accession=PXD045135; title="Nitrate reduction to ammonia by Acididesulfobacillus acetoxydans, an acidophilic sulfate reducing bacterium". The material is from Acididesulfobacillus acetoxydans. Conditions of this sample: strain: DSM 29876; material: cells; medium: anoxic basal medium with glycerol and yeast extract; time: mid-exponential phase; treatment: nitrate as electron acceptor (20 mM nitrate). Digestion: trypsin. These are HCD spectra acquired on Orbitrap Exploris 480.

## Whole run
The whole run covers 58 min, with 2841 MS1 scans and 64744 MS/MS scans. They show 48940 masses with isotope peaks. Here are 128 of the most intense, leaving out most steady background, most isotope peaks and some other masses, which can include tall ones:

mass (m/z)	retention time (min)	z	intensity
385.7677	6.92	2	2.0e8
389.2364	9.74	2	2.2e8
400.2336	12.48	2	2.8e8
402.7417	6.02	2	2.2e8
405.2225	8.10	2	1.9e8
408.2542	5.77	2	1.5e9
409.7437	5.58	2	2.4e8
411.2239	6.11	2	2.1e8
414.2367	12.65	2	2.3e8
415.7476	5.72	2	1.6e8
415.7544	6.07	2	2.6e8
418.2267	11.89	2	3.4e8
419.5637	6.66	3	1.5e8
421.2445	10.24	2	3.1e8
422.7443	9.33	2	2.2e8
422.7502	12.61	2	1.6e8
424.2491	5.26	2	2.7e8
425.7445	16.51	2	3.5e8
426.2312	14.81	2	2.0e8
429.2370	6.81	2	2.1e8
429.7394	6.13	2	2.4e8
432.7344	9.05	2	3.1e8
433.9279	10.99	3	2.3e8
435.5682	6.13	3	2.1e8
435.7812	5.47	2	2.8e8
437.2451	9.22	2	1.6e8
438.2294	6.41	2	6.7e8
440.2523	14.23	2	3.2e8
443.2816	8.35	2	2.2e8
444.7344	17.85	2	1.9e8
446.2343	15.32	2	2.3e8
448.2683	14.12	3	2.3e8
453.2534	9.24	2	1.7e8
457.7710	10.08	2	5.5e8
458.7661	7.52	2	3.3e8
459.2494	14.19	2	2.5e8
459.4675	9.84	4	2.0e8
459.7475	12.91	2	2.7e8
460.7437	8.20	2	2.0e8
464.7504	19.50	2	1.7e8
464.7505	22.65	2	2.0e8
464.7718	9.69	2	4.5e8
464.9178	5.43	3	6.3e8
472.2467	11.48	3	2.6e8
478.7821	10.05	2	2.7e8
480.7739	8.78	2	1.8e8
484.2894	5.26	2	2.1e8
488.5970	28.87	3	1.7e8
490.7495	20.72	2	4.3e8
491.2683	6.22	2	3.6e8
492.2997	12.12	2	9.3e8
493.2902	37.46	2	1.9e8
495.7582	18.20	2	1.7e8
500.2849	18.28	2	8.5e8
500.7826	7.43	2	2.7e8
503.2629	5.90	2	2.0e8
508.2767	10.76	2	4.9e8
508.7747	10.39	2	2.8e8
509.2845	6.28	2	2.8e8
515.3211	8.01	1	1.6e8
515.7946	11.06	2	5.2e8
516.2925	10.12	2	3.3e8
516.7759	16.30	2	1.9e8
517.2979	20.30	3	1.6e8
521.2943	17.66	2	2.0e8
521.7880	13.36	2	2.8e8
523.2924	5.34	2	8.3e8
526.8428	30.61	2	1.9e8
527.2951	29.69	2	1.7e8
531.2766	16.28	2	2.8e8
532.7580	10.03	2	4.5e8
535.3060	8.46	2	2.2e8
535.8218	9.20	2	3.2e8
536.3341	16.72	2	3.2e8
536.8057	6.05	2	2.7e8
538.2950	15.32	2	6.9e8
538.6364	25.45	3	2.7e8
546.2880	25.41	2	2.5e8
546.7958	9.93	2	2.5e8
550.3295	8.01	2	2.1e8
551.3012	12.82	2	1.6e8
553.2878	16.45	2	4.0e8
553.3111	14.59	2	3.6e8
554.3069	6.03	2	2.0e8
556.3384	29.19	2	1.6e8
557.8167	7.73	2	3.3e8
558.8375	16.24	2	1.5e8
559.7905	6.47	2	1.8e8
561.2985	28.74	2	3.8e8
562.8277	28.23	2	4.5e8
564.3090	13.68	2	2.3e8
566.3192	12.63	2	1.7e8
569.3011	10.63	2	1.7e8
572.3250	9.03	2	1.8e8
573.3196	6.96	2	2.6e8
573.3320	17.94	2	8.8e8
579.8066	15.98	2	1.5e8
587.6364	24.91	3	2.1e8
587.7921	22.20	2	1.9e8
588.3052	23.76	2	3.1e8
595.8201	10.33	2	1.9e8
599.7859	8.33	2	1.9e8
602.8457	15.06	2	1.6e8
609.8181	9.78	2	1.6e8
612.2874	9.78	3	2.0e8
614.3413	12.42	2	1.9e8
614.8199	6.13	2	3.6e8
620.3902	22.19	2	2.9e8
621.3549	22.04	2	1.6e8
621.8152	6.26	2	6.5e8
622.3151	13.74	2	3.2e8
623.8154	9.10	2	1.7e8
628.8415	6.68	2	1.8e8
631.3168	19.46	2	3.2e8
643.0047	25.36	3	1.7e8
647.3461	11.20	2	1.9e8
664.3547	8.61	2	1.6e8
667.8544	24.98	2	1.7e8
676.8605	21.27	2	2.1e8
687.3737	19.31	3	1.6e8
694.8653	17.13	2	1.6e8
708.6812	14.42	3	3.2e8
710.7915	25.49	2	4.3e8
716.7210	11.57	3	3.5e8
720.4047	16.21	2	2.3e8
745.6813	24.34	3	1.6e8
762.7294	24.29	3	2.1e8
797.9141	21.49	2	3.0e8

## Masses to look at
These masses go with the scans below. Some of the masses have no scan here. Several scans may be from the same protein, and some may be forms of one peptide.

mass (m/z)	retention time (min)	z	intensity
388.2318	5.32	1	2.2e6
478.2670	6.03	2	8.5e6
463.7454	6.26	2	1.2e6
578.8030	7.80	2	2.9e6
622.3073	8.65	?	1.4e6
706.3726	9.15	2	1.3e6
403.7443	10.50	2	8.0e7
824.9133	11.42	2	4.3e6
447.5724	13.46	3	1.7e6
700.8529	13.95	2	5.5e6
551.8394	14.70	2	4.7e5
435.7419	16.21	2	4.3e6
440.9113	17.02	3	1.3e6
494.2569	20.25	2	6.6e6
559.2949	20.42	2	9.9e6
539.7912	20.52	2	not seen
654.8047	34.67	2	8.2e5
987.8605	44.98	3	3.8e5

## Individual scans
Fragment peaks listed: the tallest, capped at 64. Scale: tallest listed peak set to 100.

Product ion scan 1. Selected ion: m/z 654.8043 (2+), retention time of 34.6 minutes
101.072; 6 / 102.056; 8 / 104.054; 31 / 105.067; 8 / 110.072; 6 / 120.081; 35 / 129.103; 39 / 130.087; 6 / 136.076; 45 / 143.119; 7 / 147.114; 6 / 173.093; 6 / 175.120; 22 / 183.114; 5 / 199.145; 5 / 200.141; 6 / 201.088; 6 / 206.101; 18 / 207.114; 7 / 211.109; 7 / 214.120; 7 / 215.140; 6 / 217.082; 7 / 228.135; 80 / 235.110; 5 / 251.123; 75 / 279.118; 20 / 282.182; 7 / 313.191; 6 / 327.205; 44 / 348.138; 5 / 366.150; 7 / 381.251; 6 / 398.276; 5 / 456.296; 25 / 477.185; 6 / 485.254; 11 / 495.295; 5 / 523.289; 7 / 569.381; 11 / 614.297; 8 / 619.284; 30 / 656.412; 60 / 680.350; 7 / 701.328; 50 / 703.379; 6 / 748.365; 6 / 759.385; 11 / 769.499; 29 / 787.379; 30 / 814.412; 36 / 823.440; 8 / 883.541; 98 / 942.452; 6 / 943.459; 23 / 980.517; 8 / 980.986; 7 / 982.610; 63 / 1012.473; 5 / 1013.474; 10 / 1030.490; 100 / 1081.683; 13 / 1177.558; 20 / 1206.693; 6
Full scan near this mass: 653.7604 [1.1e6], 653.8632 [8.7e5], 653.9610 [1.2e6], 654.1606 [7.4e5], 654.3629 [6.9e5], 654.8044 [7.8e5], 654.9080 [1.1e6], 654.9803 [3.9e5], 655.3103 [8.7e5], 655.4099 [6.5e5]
Marked peaks: Imm-E = 102.06; Imm-M = 104.05; Imm-F = 120.08; Imm-Y = 136.08; y1+ = 175.12; int. FS-CO = 207.11; int. SE = 217.08; int. FS = 235.11; a2+ = 251.12; b2+ = 279.12; b3-H2O+ = 348.14; b3+ = 366.15; b4-H2O+ = 477.19; y3+ = 485.25; y4+ = 614.30; y5+ = 701.33; y6+ = 814.41; y7+ = 943.46; y8-H2O+ = 1012.47; y8+ = 1030.49; y9+ = 1177.56
Candidate: MFSEISEYFR
Reliability: near certain, 99%
Probable co-eluting peptide: LNVVNLSLPALR, charge 2, m/z 654.91; its peaks: b2+ = 228.14; b3+ = 327.21; y4+ = 456.30; y5+ = 569.38; y6+ = 656.41; y7+ = 769.50; y8+ = 883.54; y9+ = 982.61; y10+ = 1081.68

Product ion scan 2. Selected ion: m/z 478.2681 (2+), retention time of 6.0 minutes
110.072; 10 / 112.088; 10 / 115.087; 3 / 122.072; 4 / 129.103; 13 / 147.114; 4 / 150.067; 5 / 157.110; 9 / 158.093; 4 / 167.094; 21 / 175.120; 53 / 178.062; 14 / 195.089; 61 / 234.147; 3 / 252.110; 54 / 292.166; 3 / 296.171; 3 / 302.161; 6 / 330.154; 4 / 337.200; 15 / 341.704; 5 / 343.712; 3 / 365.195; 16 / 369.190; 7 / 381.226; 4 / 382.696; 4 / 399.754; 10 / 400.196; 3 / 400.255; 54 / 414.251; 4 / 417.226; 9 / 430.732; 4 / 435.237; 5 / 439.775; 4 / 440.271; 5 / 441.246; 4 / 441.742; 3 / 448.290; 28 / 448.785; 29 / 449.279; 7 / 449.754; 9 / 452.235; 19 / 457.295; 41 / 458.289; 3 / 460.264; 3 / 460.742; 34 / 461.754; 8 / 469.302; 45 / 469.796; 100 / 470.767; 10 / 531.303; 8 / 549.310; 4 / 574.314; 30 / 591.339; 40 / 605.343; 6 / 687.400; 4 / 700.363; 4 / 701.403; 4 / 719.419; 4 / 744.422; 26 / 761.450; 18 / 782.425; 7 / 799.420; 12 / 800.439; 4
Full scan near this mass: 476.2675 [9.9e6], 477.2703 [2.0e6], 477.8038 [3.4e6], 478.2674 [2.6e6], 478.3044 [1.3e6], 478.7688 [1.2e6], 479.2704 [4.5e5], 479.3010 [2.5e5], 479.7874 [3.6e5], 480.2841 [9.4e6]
Marked peaks: Imm-H = 110.07; Imm-R-NH3 = 112.09; y1-H2O+ = 157.11; y1-NH3+ = 158.09; a2+ = 167.09; y1+ = 175.12; b2+ = 195.09; b3+ = 252.11; y4++ = 296.17; a4+ = 337.20; b4+ = 365.20; y6++ = 381.23; b7-NH3++ = 382.70; int. PYR = 417.23; y7-NH3++ = 441.25; y7++ = 449.75; y4-NH3+ = 574.31; y4+ = 591.34; y5-NH3+ = 687.40; y6-NH3+ = 744.42; y6+ = 761.45
Candidate: GHGIPYRR
Reliability: near certain, 98%

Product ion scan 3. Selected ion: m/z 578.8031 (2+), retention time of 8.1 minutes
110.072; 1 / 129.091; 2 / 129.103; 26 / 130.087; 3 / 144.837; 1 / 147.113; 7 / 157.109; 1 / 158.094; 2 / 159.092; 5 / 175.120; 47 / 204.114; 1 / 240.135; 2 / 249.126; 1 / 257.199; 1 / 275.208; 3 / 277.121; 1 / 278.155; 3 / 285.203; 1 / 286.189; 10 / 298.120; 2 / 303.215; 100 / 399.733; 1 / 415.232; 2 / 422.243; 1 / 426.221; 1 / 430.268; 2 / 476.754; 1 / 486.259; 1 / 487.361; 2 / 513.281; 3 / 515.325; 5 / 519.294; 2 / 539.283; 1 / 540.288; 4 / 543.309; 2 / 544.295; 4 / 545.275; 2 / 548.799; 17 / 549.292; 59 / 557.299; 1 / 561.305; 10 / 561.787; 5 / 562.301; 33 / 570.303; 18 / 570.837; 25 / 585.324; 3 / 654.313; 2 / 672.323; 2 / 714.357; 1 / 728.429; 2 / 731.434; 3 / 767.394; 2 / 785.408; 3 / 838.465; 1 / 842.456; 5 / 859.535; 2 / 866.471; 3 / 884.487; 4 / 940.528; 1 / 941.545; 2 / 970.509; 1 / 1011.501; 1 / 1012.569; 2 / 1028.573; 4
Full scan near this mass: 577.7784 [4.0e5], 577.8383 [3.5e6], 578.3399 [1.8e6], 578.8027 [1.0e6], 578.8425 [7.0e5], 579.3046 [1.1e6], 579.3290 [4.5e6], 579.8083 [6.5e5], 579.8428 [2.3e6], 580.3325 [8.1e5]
Marked peaks: Imm-H = 110.07; y1-H2O+ = 129.10; y1-NH3+ = 130.09; y1+ = 147.11; Imm-W = 159.09; y2+ = 278.16; b2-NH3+ = 298.12; b3-NH3+ = 426.22; y8-H2O++ = 476.75; y5+ = 585.32; y6+ = 714.36; y7+ = 842.46; y8+ = 970.51
Candidate: WQKEHGIMK
Reliability: very likely, 90%

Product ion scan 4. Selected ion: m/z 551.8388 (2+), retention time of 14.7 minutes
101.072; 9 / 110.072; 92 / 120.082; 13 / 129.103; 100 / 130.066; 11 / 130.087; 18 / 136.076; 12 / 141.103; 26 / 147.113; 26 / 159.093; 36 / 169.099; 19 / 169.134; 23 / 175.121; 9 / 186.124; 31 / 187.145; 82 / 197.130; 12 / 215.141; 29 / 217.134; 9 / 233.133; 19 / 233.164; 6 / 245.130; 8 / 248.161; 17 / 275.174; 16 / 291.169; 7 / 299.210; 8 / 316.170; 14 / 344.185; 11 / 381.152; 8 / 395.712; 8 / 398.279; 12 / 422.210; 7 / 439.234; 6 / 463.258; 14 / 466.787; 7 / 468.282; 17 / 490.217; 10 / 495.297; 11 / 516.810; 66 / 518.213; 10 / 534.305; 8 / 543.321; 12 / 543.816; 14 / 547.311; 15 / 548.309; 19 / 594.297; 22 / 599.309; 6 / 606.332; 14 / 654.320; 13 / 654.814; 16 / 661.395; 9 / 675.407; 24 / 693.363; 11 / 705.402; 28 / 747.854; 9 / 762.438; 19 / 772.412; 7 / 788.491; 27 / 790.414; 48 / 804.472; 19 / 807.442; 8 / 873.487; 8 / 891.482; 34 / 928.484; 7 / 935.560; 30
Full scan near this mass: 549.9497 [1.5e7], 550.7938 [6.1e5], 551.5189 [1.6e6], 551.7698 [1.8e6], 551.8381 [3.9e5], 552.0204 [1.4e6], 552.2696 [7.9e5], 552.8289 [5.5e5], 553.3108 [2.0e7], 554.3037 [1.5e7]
Marked peaks: y1-H2O+ = 129.10; y1-NH3+ = 130.09; y1+ = 147.11; y2-H2O+ = 186.12; y3+ = 291.17; b3+ = 299.21; b4+ = 398.28; y4+ = 422.21; y9++ = 466.79; y10++ = 495.30; precursor-NH3++ = 543.32; y6+ = 606.33; y7+ = 705.40; y8+ = 804.47
Candidate: IGKVVAIMSGK
Reliability: very likely, 90%
Probable co-eluting peptide: APFIKVEATK, charge 2, m/z 552.33; its peaks: b2+ = 169.10; y2+ = 248.16; b3+ = 316.17; y5+ = 547.31; y6+ = 675.41; y7+ = 788.49; y8+ = 935.56

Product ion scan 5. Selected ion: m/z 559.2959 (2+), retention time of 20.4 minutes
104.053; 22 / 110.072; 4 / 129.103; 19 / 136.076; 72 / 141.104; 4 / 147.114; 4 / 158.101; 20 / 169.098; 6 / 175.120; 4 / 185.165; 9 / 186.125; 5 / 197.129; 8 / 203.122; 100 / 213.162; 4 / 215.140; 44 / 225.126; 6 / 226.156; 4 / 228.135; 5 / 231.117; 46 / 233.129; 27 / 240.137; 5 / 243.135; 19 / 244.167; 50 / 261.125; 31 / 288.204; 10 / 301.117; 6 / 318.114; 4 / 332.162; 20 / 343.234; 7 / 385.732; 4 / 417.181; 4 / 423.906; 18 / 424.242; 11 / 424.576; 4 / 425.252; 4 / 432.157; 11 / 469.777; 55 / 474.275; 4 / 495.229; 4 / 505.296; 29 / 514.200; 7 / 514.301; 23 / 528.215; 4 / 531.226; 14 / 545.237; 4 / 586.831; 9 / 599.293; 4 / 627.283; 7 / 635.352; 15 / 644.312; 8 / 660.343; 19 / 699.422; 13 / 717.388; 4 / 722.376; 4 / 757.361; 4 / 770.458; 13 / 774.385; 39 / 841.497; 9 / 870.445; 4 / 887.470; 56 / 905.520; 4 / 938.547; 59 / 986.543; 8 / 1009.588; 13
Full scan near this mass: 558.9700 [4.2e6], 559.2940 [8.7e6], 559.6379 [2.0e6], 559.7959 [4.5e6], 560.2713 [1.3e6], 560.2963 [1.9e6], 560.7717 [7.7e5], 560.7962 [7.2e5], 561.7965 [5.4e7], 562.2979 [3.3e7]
Marked peaks: Imm-M = 104.05; y1-H2O+ = 129.10; y1+ = 147.11; a2+ = 203.12; y2-H2O+ = 226.16; b2+ = 231.12; y2+ = 244.17; int. NGE = 301.12; int. GEM = 318.11; y3+ = 343.23; int. GEMV = 417.18; int. NGEM = 432.16; y4+ = 474.28; b6-NH3+ = 627.28; b6+ = 644.31; y6+ = 660.34; y7-NH3+ = 757.36; y7+ = 774.39; y8-NH3+ = 870.45; y8+ = 887.47; y9+ = 986.54
Candidate: MVINGEMVPK
Reliability: near certain, 99%
Probable co-eluting peptide: ELYPYAPAAGKPELR, charge 3, m/z 558.97; its peaks: y1+ = 175.12; b2+ = 243.14; y2+ = 288.20; y4+ = 514.30; y6+ = 699.42; y7+ = 770.46; y8+ = 841.50; y9+ = 938.55; y10+ = 1009.59

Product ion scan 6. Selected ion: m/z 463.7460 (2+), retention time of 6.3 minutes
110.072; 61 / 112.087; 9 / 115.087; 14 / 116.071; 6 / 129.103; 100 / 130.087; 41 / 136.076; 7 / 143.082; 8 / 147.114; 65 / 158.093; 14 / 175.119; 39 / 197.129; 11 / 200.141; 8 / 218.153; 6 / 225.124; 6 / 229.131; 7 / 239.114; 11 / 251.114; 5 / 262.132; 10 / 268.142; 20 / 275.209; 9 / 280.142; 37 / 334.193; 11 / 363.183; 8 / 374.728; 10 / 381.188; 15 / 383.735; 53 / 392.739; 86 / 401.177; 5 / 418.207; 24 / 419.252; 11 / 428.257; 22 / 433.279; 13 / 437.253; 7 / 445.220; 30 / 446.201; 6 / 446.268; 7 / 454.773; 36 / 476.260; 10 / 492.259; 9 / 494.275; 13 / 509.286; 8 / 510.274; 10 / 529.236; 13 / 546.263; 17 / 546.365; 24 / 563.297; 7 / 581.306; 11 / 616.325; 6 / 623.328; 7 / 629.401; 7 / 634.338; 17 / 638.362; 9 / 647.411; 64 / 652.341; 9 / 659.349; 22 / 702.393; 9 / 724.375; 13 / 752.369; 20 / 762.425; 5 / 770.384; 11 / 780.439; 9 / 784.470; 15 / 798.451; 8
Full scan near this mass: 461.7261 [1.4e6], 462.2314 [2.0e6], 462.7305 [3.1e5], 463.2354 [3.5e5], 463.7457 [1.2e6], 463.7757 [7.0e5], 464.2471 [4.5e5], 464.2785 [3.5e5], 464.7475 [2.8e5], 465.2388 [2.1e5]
Marked peaks: Imm-R-NH3 = 112.09; y1-NH3+ = 158.09; y1+ = 175.12; b2-NH3+ = 251.11; b2+ = 268.14; y4-NH3+ = 401.18; y4+ = 418.21; b4-NH3+ = 492.26; b4+ = 509.29; y5-NH3+ = 529.24; y5+ = 546.26; b6+ = 623.33; y6+ = 659.35; a7+ = 724.38; b7+ = 752.37
Candidate: (pyro)-QRLQGGER
Reliability: near certain, 99%

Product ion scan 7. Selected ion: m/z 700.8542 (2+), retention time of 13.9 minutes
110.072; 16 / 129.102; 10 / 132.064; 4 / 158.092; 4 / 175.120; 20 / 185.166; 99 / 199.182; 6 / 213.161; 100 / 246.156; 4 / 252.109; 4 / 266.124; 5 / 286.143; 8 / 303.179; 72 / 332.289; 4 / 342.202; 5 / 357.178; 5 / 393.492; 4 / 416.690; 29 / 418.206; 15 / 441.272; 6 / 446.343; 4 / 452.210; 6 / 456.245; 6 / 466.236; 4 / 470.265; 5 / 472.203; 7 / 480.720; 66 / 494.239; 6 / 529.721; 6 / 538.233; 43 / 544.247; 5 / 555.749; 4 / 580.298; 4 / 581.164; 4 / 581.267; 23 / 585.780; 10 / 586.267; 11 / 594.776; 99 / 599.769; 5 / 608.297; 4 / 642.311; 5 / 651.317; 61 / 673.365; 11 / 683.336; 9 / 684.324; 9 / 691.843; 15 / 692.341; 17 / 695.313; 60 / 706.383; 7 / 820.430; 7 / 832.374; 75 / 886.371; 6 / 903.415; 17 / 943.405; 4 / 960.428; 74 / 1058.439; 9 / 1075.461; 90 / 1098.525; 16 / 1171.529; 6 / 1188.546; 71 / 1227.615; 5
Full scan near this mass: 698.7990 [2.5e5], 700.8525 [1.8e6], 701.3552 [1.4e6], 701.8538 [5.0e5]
Marked peaks: Imm-H = 110.07; y1-NH3+ = 158.09; y1+ = 175.12; a2+ = 185.17; b2+ = 213.16; y2+ = 246.16; int. HN = 252.11; int. GAH = 266.12; int. LDG = 286.14; y3+ = 303.18; int. LLD = 342.20; int. LDGA = 357.18; y7++ = 416.69; y4+ = 418.21; b4+ = 441.27; y8++ = 452.21; y9-NH3++ = 472.20; y9++ = 480.72; y10-NH3++ = 529.72; y10++ = 538.23; y5+ = 581.27; y11-NH3++ = 586.27; y11++ = 594.78; y12-H2O++ = 642.31; y12++ = 651.32; precursor-H2O++ = 691.84; precursor-NH3++ = 692.34; y6+ = 695.31; b7+ = 706.38; b8+ = 820.43; y7+ = 832.37; y8+ = 903.42; y9-NH3+ = 943.41; y9+ = 960.43; y10-NH3+ = 1058.44; y10+ = 1075.46; b10+ = 1098.53; y11+ = 1188.55
Candidate: VLLDGAHNYDGAR
Reliability: near certain, 99%

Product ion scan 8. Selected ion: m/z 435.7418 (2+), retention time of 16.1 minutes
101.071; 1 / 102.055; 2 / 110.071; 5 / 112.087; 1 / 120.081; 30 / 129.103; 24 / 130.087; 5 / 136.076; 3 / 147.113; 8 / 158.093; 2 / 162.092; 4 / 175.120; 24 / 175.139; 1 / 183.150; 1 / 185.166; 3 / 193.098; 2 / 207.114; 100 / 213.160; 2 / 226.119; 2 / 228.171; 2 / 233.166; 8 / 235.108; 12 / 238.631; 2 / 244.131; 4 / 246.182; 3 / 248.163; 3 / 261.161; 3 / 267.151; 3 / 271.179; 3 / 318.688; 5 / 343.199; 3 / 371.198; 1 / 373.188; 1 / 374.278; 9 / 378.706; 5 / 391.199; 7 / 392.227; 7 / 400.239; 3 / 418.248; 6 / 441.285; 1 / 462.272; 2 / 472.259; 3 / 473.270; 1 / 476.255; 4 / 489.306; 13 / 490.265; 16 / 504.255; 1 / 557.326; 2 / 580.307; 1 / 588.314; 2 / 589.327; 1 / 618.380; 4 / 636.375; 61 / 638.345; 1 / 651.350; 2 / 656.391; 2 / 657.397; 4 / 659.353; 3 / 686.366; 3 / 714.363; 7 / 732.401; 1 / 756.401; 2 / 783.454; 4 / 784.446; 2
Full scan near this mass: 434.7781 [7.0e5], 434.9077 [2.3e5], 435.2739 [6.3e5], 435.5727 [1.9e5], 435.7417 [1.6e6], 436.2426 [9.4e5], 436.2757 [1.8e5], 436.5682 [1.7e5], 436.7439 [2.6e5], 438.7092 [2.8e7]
Marked peaks: Imm-F = 120.08; y1-H2O+ = 129.10; y1-NH3+ = 130.09; y1+ = 147.11; a2+ = 207.11; y2-H2O+ = 228.17; b2+ = 235.11; int. DK = 244.13; y2+ = 246.18; y5++ = 318.69; int. DKV = 343.20; y3+ = 374.28; int. FDK = 391.20; y6++ = 392.23; y4+ = 489.31; int. FDKV = 490.27; y5+ = 636.38
Candidate: SFFDKVK
Reliability: near certain, 99%

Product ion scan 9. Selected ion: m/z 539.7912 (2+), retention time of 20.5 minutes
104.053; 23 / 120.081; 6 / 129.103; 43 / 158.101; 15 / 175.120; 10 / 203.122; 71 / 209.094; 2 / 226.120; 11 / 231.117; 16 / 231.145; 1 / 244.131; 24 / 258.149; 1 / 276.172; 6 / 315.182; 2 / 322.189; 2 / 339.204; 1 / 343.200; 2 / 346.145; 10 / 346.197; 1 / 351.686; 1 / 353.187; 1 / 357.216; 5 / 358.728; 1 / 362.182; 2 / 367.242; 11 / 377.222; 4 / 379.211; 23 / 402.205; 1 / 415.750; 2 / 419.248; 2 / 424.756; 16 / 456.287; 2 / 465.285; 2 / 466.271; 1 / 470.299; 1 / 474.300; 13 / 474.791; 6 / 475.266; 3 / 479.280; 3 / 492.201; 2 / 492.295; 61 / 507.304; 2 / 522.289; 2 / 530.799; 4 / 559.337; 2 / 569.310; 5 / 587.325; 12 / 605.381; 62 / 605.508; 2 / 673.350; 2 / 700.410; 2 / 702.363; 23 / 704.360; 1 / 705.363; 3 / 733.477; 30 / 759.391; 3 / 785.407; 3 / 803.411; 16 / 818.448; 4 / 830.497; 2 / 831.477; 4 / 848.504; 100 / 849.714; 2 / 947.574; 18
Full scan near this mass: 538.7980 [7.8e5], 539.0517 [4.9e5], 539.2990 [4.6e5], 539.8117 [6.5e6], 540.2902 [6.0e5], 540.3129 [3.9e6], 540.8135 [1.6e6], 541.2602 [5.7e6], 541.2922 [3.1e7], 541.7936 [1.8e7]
Marked peaks: Imm-M = 104.05; Imm-F = 120.08; y1+ = 175.12; b2+ = 276.17; y6++ = 351.69; b3+ = 377.22; y7++ = 402.21; y3+ = 419.25; y6+ = 702.36; y7-H2O+ = 785.41; y7+ = 803.41
Candidate: FKTPADMLR
Reliability: very likely, 90%
Probable co-eluting peptide: MVDKIIGFR, charge 2, m/z 539.81; its peaks: b2+ = 231.12; y2+ = 322.19; b3+ = 346.15; y3+ = 379.21; y4+ = 492.30; b5+ = 587.33; y5+ = 605.38; b6+ = 700.41; y6+ = 733.48; y7+ = 848.50; y8+ = 947.57

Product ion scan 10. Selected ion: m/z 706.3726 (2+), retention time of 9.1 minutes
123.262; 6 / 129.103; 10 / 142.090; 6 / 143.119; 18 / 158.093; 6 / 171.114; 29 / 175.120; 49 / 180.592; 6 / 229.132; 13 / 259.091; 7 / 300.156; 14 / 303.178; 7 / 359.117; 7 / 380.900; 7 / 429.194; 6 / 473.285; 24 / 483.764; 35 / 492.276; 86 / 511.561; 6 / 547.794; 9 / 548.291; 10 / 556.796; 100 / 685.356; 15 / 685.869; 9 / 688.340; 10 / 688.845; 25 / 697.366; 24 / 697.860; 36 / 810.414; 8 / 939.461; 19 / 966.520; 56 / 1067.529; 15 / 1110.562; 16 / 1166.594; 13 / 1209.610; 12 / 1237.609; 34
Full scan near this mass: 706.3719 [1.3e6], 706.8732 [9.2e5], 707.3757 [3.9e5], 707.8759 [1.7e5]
Marked peaks: a2+ = 143.12; y1-NH3+ = 158.09; b2+ = 171.11; y1+ = 175.12; y2-NH3+ = 229.13; b3+ = 300.16; b4+ = 429.19; y5+ = 473.29; y9-NH3++ = 483.76; y9++ = 492.28; y10-H2O++ = 547.79; y10-NH3++ = 548.29; y10++ = 556.80; precursor-H2O++ = 697.37; precursor-NH3++ = 697.86; b7+ = 810.41; b8+ = 939.46; y9-NH3+ = 966.52; b10+ = 1067.53; b11+ = 1166.59; b12+ = 1237.61
Candidate: GLEEPQREAGVAR
Reliability: near certain, 99%

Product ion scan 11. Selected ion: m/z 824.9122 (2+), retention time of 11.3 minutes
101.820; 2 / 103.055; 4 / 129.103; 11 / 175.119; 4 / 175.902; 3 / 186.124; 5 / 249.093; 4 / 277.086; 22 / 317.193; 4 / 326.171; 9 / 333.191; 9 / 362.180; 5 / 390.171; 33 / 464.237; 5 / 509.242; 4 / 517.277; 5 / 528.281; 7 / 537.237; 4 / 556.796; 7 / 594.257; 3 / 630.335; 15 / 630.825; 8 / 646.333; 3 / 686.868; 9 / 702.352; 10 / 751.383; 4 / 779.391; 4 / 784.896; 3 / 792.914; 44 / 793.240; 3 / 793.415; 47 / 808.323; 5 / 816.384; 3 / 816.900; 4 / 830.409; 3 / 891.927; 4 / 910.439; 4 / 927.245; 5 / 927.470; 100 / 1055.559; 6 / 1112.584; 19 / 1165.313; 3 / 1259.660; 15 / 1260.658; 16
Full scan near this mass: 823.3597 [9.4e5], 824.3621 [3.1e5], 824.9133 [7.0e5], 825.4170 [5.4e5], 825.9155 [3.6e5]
Marked peaks: y1+ = 175.12; int. GK = 186.12; a2+ = 249.09; b2+ = 277.09; y3+ = 317.19; b3-CH4SO+ = 326.17; int. FGK = 333.19; a3+ = 362.18; b3+ = 390.17; y9++ = 464.24; a4+ = 509.24; y5+ = 517.28; y10++ = 528.28; b4+ = 537.24; y11++ = 556.80; b5+ = 594.26; y12++ = 630.34; y13++ = 686.87; y7+ = 702.35; y14++ = 751.38; precursor-CH4SO++ = 792.91; precursor-CH4SO++ M+1 = 793.42; precursor-NH3++ = 816.38; y8+ = 830.41; y9-NH3+ = 910.44; y9+ = 927.47; y10+ = 1055.56; y11+ = 1112.58; y12+ = 1259.66; y12+ M+1 = 1260.66
Candidate: M(ox)EIFGKPQGQAEAAR
Reliability: near certain, 99%

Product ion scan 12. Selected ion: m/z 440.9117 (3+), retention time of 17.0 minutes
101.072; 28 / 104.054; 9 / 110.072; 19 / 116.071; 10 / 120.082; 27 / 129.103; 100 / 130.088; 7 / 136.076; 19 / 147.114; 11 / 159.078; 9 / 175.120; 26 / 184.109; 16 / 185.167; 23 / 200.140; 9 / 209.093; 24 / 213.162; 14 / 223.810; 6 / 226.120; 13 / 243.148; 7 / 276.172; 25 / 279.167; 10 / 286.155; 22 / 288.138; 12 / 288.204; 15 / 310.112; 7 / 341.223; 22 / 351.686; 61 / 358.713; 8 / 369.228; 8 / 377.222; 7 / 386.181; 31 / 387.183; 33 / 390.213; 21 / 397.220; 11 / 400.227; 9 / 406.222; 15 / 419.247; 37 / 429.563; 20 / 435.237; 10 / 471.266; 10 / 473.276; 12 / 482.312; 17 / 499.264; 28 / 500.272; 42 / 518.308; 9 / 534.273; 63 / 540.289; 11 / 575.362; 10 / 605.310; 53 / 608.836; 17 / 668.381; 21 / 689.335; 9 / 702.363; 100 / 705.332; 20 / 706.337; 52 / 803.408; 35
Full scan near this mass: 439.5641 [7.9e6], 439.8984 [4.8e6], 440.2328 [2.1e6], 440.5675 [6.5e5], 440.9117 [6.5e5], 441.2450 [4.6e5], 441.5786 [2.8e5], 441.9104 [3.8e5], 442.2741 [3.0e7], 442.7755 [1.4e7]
Compared with scan 9, the neutral mass is about 242.15 Da heavier. The peaks in common include that scan's y1+, y3+, y6+, y6++ and y7+. Shifted by that mass: that scan's b2+ to 518.31 (b4+ here).
Marked peaks: Imm-M = 104.05; Imm-F = 120.08; y1+ = 175.12; b2-NH3+ = 226.12; b2+ = 243.15; y2+ = 288.20; y6++ = 351.69; b6++ = 358.71; int. FKT = 377.22; b3+ = 390.21; y3+ = 419.25; precursor-NH3+++ = 435.24; b4+ = 518.31; y4+ = 534.27; y5+ = 605.31; y6+ = 702.36; y7+ = 803.41
Candidate: NKFKTPADMLR
Reliability: near certain, 99%

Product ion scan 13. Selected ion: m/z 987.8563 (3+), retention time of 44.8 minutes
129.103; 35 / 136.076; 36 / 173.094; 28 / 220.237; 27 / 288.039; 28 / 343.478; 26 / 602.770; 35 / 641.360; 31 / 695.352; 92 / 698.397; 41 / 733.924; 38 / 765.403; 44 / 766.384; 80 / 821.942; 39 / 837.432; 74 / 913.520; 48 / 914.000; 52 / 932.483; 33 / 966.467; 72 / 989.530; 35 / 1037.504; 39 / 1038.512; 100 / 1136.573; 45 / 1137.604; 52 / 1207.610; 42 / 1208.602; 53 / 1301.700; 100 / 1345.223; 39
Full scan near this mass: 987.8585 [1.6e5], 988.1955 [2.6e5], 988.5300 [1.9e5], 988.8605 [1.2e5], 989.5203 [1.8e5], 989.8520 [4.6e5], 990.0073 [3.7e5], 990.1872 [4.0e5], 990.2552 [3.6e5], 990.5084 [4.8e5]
Marked peaks: Imm-Y = 136.08; b2+ = 173.09; y7+ = 695.35; y8+ = 766.38; y9+ = 837.43; y10+ = 966.47; y11+ = 1037.50; y12+ = 1136.57; y13+ = 1207.61
Candidate: ATTSPYGNLERPLQLLAVAEAAGATYGAR
Reliability: very likely, 90%

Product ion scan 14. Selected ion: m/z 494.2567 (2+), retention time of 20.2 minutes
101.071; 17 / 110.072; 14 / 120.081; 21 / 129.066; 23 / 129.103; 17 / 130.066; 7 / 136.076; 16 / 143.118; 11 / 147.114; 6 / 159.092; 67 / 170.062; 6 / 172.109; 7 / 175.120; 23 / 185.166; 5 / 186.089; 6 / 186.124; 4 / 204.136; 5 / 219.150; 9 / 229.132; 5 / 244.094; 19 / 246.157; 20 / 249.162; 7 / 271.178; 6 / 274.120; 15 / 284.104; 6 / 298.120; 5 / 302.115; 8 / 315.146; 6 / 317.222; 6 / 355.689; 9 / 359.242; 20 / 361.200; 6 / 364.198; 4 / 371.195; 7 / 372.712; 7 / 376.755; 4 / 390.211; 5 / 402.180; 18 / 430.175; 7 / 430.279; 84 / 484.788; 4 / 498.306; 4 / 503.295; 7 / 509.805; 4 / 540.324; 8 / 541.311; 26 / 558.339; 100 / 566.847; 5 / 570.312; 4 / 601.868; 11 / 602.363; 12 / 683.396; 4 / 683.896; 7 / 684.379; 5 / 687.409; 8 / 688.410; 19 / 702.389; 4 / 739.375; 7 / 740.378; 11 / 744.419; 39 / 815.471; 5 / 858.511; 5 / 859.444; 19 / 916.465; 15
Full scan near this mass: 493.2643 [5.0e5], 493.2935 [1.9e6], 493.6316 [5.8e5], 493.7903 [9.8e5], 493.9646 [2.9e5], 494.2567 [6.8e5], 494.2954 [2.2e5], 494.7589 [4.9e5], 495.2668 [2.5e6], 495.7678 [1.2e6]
Marked peaks: a2+ = 101.07; b2+ = 129.07; Imm-W = 159.09; y1+ = 175.12; y2-NH3+ = 229.13; b3+ = 244.09; y2+ = 246.16; int. DW-CO = 274.12; int. DW = 302.12; int. WQ = 315.15; y3+ = 359.24; y6-NH3++ = 364.20; y6++ = 372.71; a4+ = 402.18; b4+ = 430.18; y4+ = 430.28; y5-NH3+ = 541.31; y5+ = 558.34; y6+ = 744.42; y7+ = 859.44; y8+ = 916.47
Candidate: AGDWQALAR
Reliability: near certain, 99%

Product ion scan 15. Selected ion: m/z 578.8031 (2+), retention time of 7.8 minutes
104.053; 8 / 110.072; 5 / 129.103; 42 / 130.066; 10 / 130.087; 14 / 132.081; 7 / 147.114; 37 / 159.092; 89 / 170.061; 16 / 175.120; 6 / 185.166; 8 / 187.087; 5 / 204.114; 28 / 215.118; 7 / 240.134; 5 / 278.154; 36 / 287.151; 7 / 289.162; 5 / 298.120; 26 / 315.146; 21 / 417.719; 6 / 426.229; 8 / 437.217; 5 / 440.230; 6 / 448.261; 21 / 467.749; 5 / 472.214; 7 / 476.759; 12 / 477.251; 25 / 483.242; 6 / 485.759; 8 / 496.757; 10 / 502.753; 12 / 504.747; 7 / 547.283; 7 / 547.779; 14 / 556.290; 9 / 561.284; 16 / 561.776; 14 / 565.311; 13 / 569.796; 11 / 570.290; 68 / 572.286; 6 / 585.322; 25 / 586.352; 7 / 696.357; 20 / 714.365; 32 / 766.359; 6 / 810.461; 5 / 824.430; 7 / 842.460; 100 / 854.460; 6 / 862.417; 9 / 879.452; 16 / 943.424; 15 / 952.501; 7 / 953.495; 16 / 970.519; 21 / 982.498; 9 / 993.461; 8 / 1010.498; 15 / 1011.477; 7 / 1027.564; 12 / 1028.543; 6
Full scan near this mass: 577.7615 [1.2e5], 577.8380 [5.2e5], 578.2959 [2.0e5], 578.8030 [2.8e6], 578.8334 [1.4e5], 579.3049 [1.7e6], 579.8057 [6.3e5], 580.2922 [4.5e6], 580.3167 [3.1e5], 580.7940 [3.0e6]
Same precursor as scan 3 and at about the same time. Recurring here: scan 3's y1+, y2+, y5+, y6+, y7+ and y8+.
Marked peaks: Imm-M = 104.05; Imm-H = 110.07; y1-H2O+ = 129.10; y1-NH3+ = 130.09; y1+ = 147.11; Imm-W = 159.09; y2+ = 278.15; a2+ = 287.15; b2-NH3+ = 298.12; b2+ = 315.15; int. EHGI = 437.22; b7++ = 440.23; y4+ = 448.26; y8-H2O++ = 476.76; y8-NH3++ = 477.25; y8++ = 485.76; precursor-H2O++ = 569.80; precursor-NH3++ = 570.29; b4+ = 572.29; y5+ = 585.32; y6-H2O+ = 696.36; y6+ = 714.37; y7+ = 842.46; b7-NH3+ = 862.42; b7+ = 879.45; y8-H2O+ = 952.50; y8-NH3+ = 953.50; y8+ = 970.52; a8+ = 982.50; b8-NH3+ = 993.46; b8+ = 1010.50
Candidate: WQKEHGIMK
Reliability: near certain, 99%

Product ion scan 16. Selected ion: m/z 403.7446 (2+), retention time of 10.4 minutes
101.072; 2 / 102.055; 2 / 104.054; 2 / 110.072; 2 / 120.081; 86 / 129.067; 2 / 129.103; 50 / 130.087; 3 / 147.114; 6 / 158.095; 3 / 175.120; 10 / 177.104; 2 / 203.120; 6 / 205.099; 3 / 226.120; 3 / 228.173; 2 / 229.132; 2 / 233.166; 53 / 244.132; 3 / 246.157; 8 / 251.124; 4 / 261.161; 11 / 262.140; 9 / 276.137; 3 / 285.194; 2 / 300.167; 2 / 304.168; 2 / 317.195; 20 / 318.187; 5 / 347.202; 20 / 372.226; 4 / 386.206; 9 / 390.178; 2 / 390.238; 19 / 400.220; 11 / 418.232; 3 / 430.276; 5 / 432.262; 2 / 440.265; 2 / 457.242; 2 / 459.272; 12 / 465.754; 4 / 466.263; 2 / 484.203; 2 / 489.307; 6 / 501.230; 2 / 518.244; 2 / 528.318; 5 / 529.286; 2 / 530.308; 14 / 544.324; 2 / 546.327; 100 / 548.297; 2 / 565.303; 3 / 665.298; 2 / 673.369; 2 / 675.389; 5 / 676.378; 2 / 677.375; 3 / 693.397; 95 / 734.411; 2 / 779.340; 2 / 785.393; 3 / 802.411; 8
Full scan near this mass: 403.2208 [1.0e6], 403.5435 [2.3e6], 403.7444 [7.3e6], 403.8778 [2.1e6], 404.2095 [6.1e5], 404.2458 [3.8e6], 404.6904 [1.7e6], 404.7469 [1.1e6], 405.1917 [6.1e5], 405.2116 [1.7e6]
Marked peaks: Imm-F = 120.08; y1-H2O+ = 129.10; y1-NH3+ = 130.09; y1+ = 147.11; int. FG-CO = 177.10; int. FG = 205.10; int. VK = 228.17; a2+ = 233.17; y2-H2O+ = 244.13; b2+ = 261.16; y2+ = 262.14; int. GVK = 285.19; int. FGV = 304.17; b3+ = 318.19; y6++ = 347.20; y3-H2O+ = 372.23; y3+ = 390.24; int. GVKD = 400.22; int. FGVK = 432.26; y4+ = 489.31; b5-NH3+ = 528.32; y5+ = 546.33; y6-H2O+ = 675.39; y6+ = 693.40
Candidate: IFGVKDK
Reliability: near certain, 99%
Probable co-eluting peptide: FMKEENIAAR, charge 3, m/z 403.54; its peaks: y1+ = 175.12; y2+ = 246.16; y3+ = 317.20; y4+ = 430.28; y5+ = 544.32; b5+ = 665.30; y6+ = 673.37; b6+ = 779.34; y7+ = 802.41

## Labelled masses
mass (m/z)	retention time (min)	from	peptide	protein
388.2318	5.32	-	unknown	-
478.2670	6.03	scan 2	GHGIPYRR	dnaJ
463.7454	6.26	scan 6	(pyro)-QRLQGGER	2-oxoglutarate synthase subunit KorB (A0A8S0W836)
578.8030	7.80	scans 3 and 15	WQKEHGIMK	2-oxoglutarate synthase subunit KorB (A0A8S0W836)
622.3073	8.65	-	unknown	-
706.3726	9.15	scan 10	GLEEPQREAGVAR	tetrahydrofolate synthase (A0A8S0Y1E5)
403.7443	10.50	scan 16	IFGVKDK	Iron-sulfur cluster carrier protein (A0A8S0XWN6)
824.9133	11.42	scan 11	M(ox)EIFGKPQGQAEAAR	Iron-sulfur cluster carrier protein (A0A8S0XWN6)
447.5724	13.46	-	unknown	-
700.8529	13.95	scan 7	VLLDGAHNYDGAR	tetrahydrofolate synthase (A0A8S0Y1E5)
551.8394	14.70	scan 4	IGKVVAIMSGK	Iron-sulfur cluster carrier protein (A0A8S0XWN6)
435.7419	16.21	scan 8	SFFDKVK	dnaJ
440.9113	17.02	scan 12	NKFKTPADMLR	2-oxoglutarate synthase subunit KorB (A0A8S0W836)
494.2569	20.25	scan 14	AGDWQALAR	tetrahydrofolate synthase (A0A8S0Y1E5)
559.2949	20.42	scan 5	MVINGEMVPK	tetrahydrofolate synthase (A0A8S0Y1E5)
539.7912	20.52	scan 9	FKTPADMLR	2-oxoglutarate synthase subunit KorB (A0A8S0W836)
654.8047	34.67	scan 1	MFSEISEYFR	2-oxoglutarate synthase subunit KorB (A0A8S0W836)
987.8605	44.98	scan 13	ATTSPYGNLERPLQLLAVAEAAGATYGAR	2-oxoglutarate synthase subunit KorB (A0A8S0W836)

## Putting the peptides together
- Scans 1, 3, 6, 9, 12, 13 and 15: 6 peptides of 2-oxoglutarate synthase subunit KorB (DEACI_2106, A0A8S0W836). These scans cover residues 1-10, 143-171, 210-229 and 261-268 of its 268 residues.
- Scans 2 and 8: 2 peptides of Chaperone protein DnaJ (dnaJ, A0A8S0X2P3). These scans cover residues 310-317 and 361-367 of its 375 residues.
- Scans 4, 11 and 16: 3 peptides of Iron-sulfur cluster carrier protein (DEACI_1800, A0A8S0XWN6). These scans cover residues 32-42, 80-86 and 216-230 of its 288 residues.
- Scans 5, 7, 10 and 14: 4 peptides of tetrahydrofolate synthase (DEACI_0067, A0A8S0Y1E5). These scans cover residues 26-38, 202-211, 428-440 and 490-498 of its 574 residues.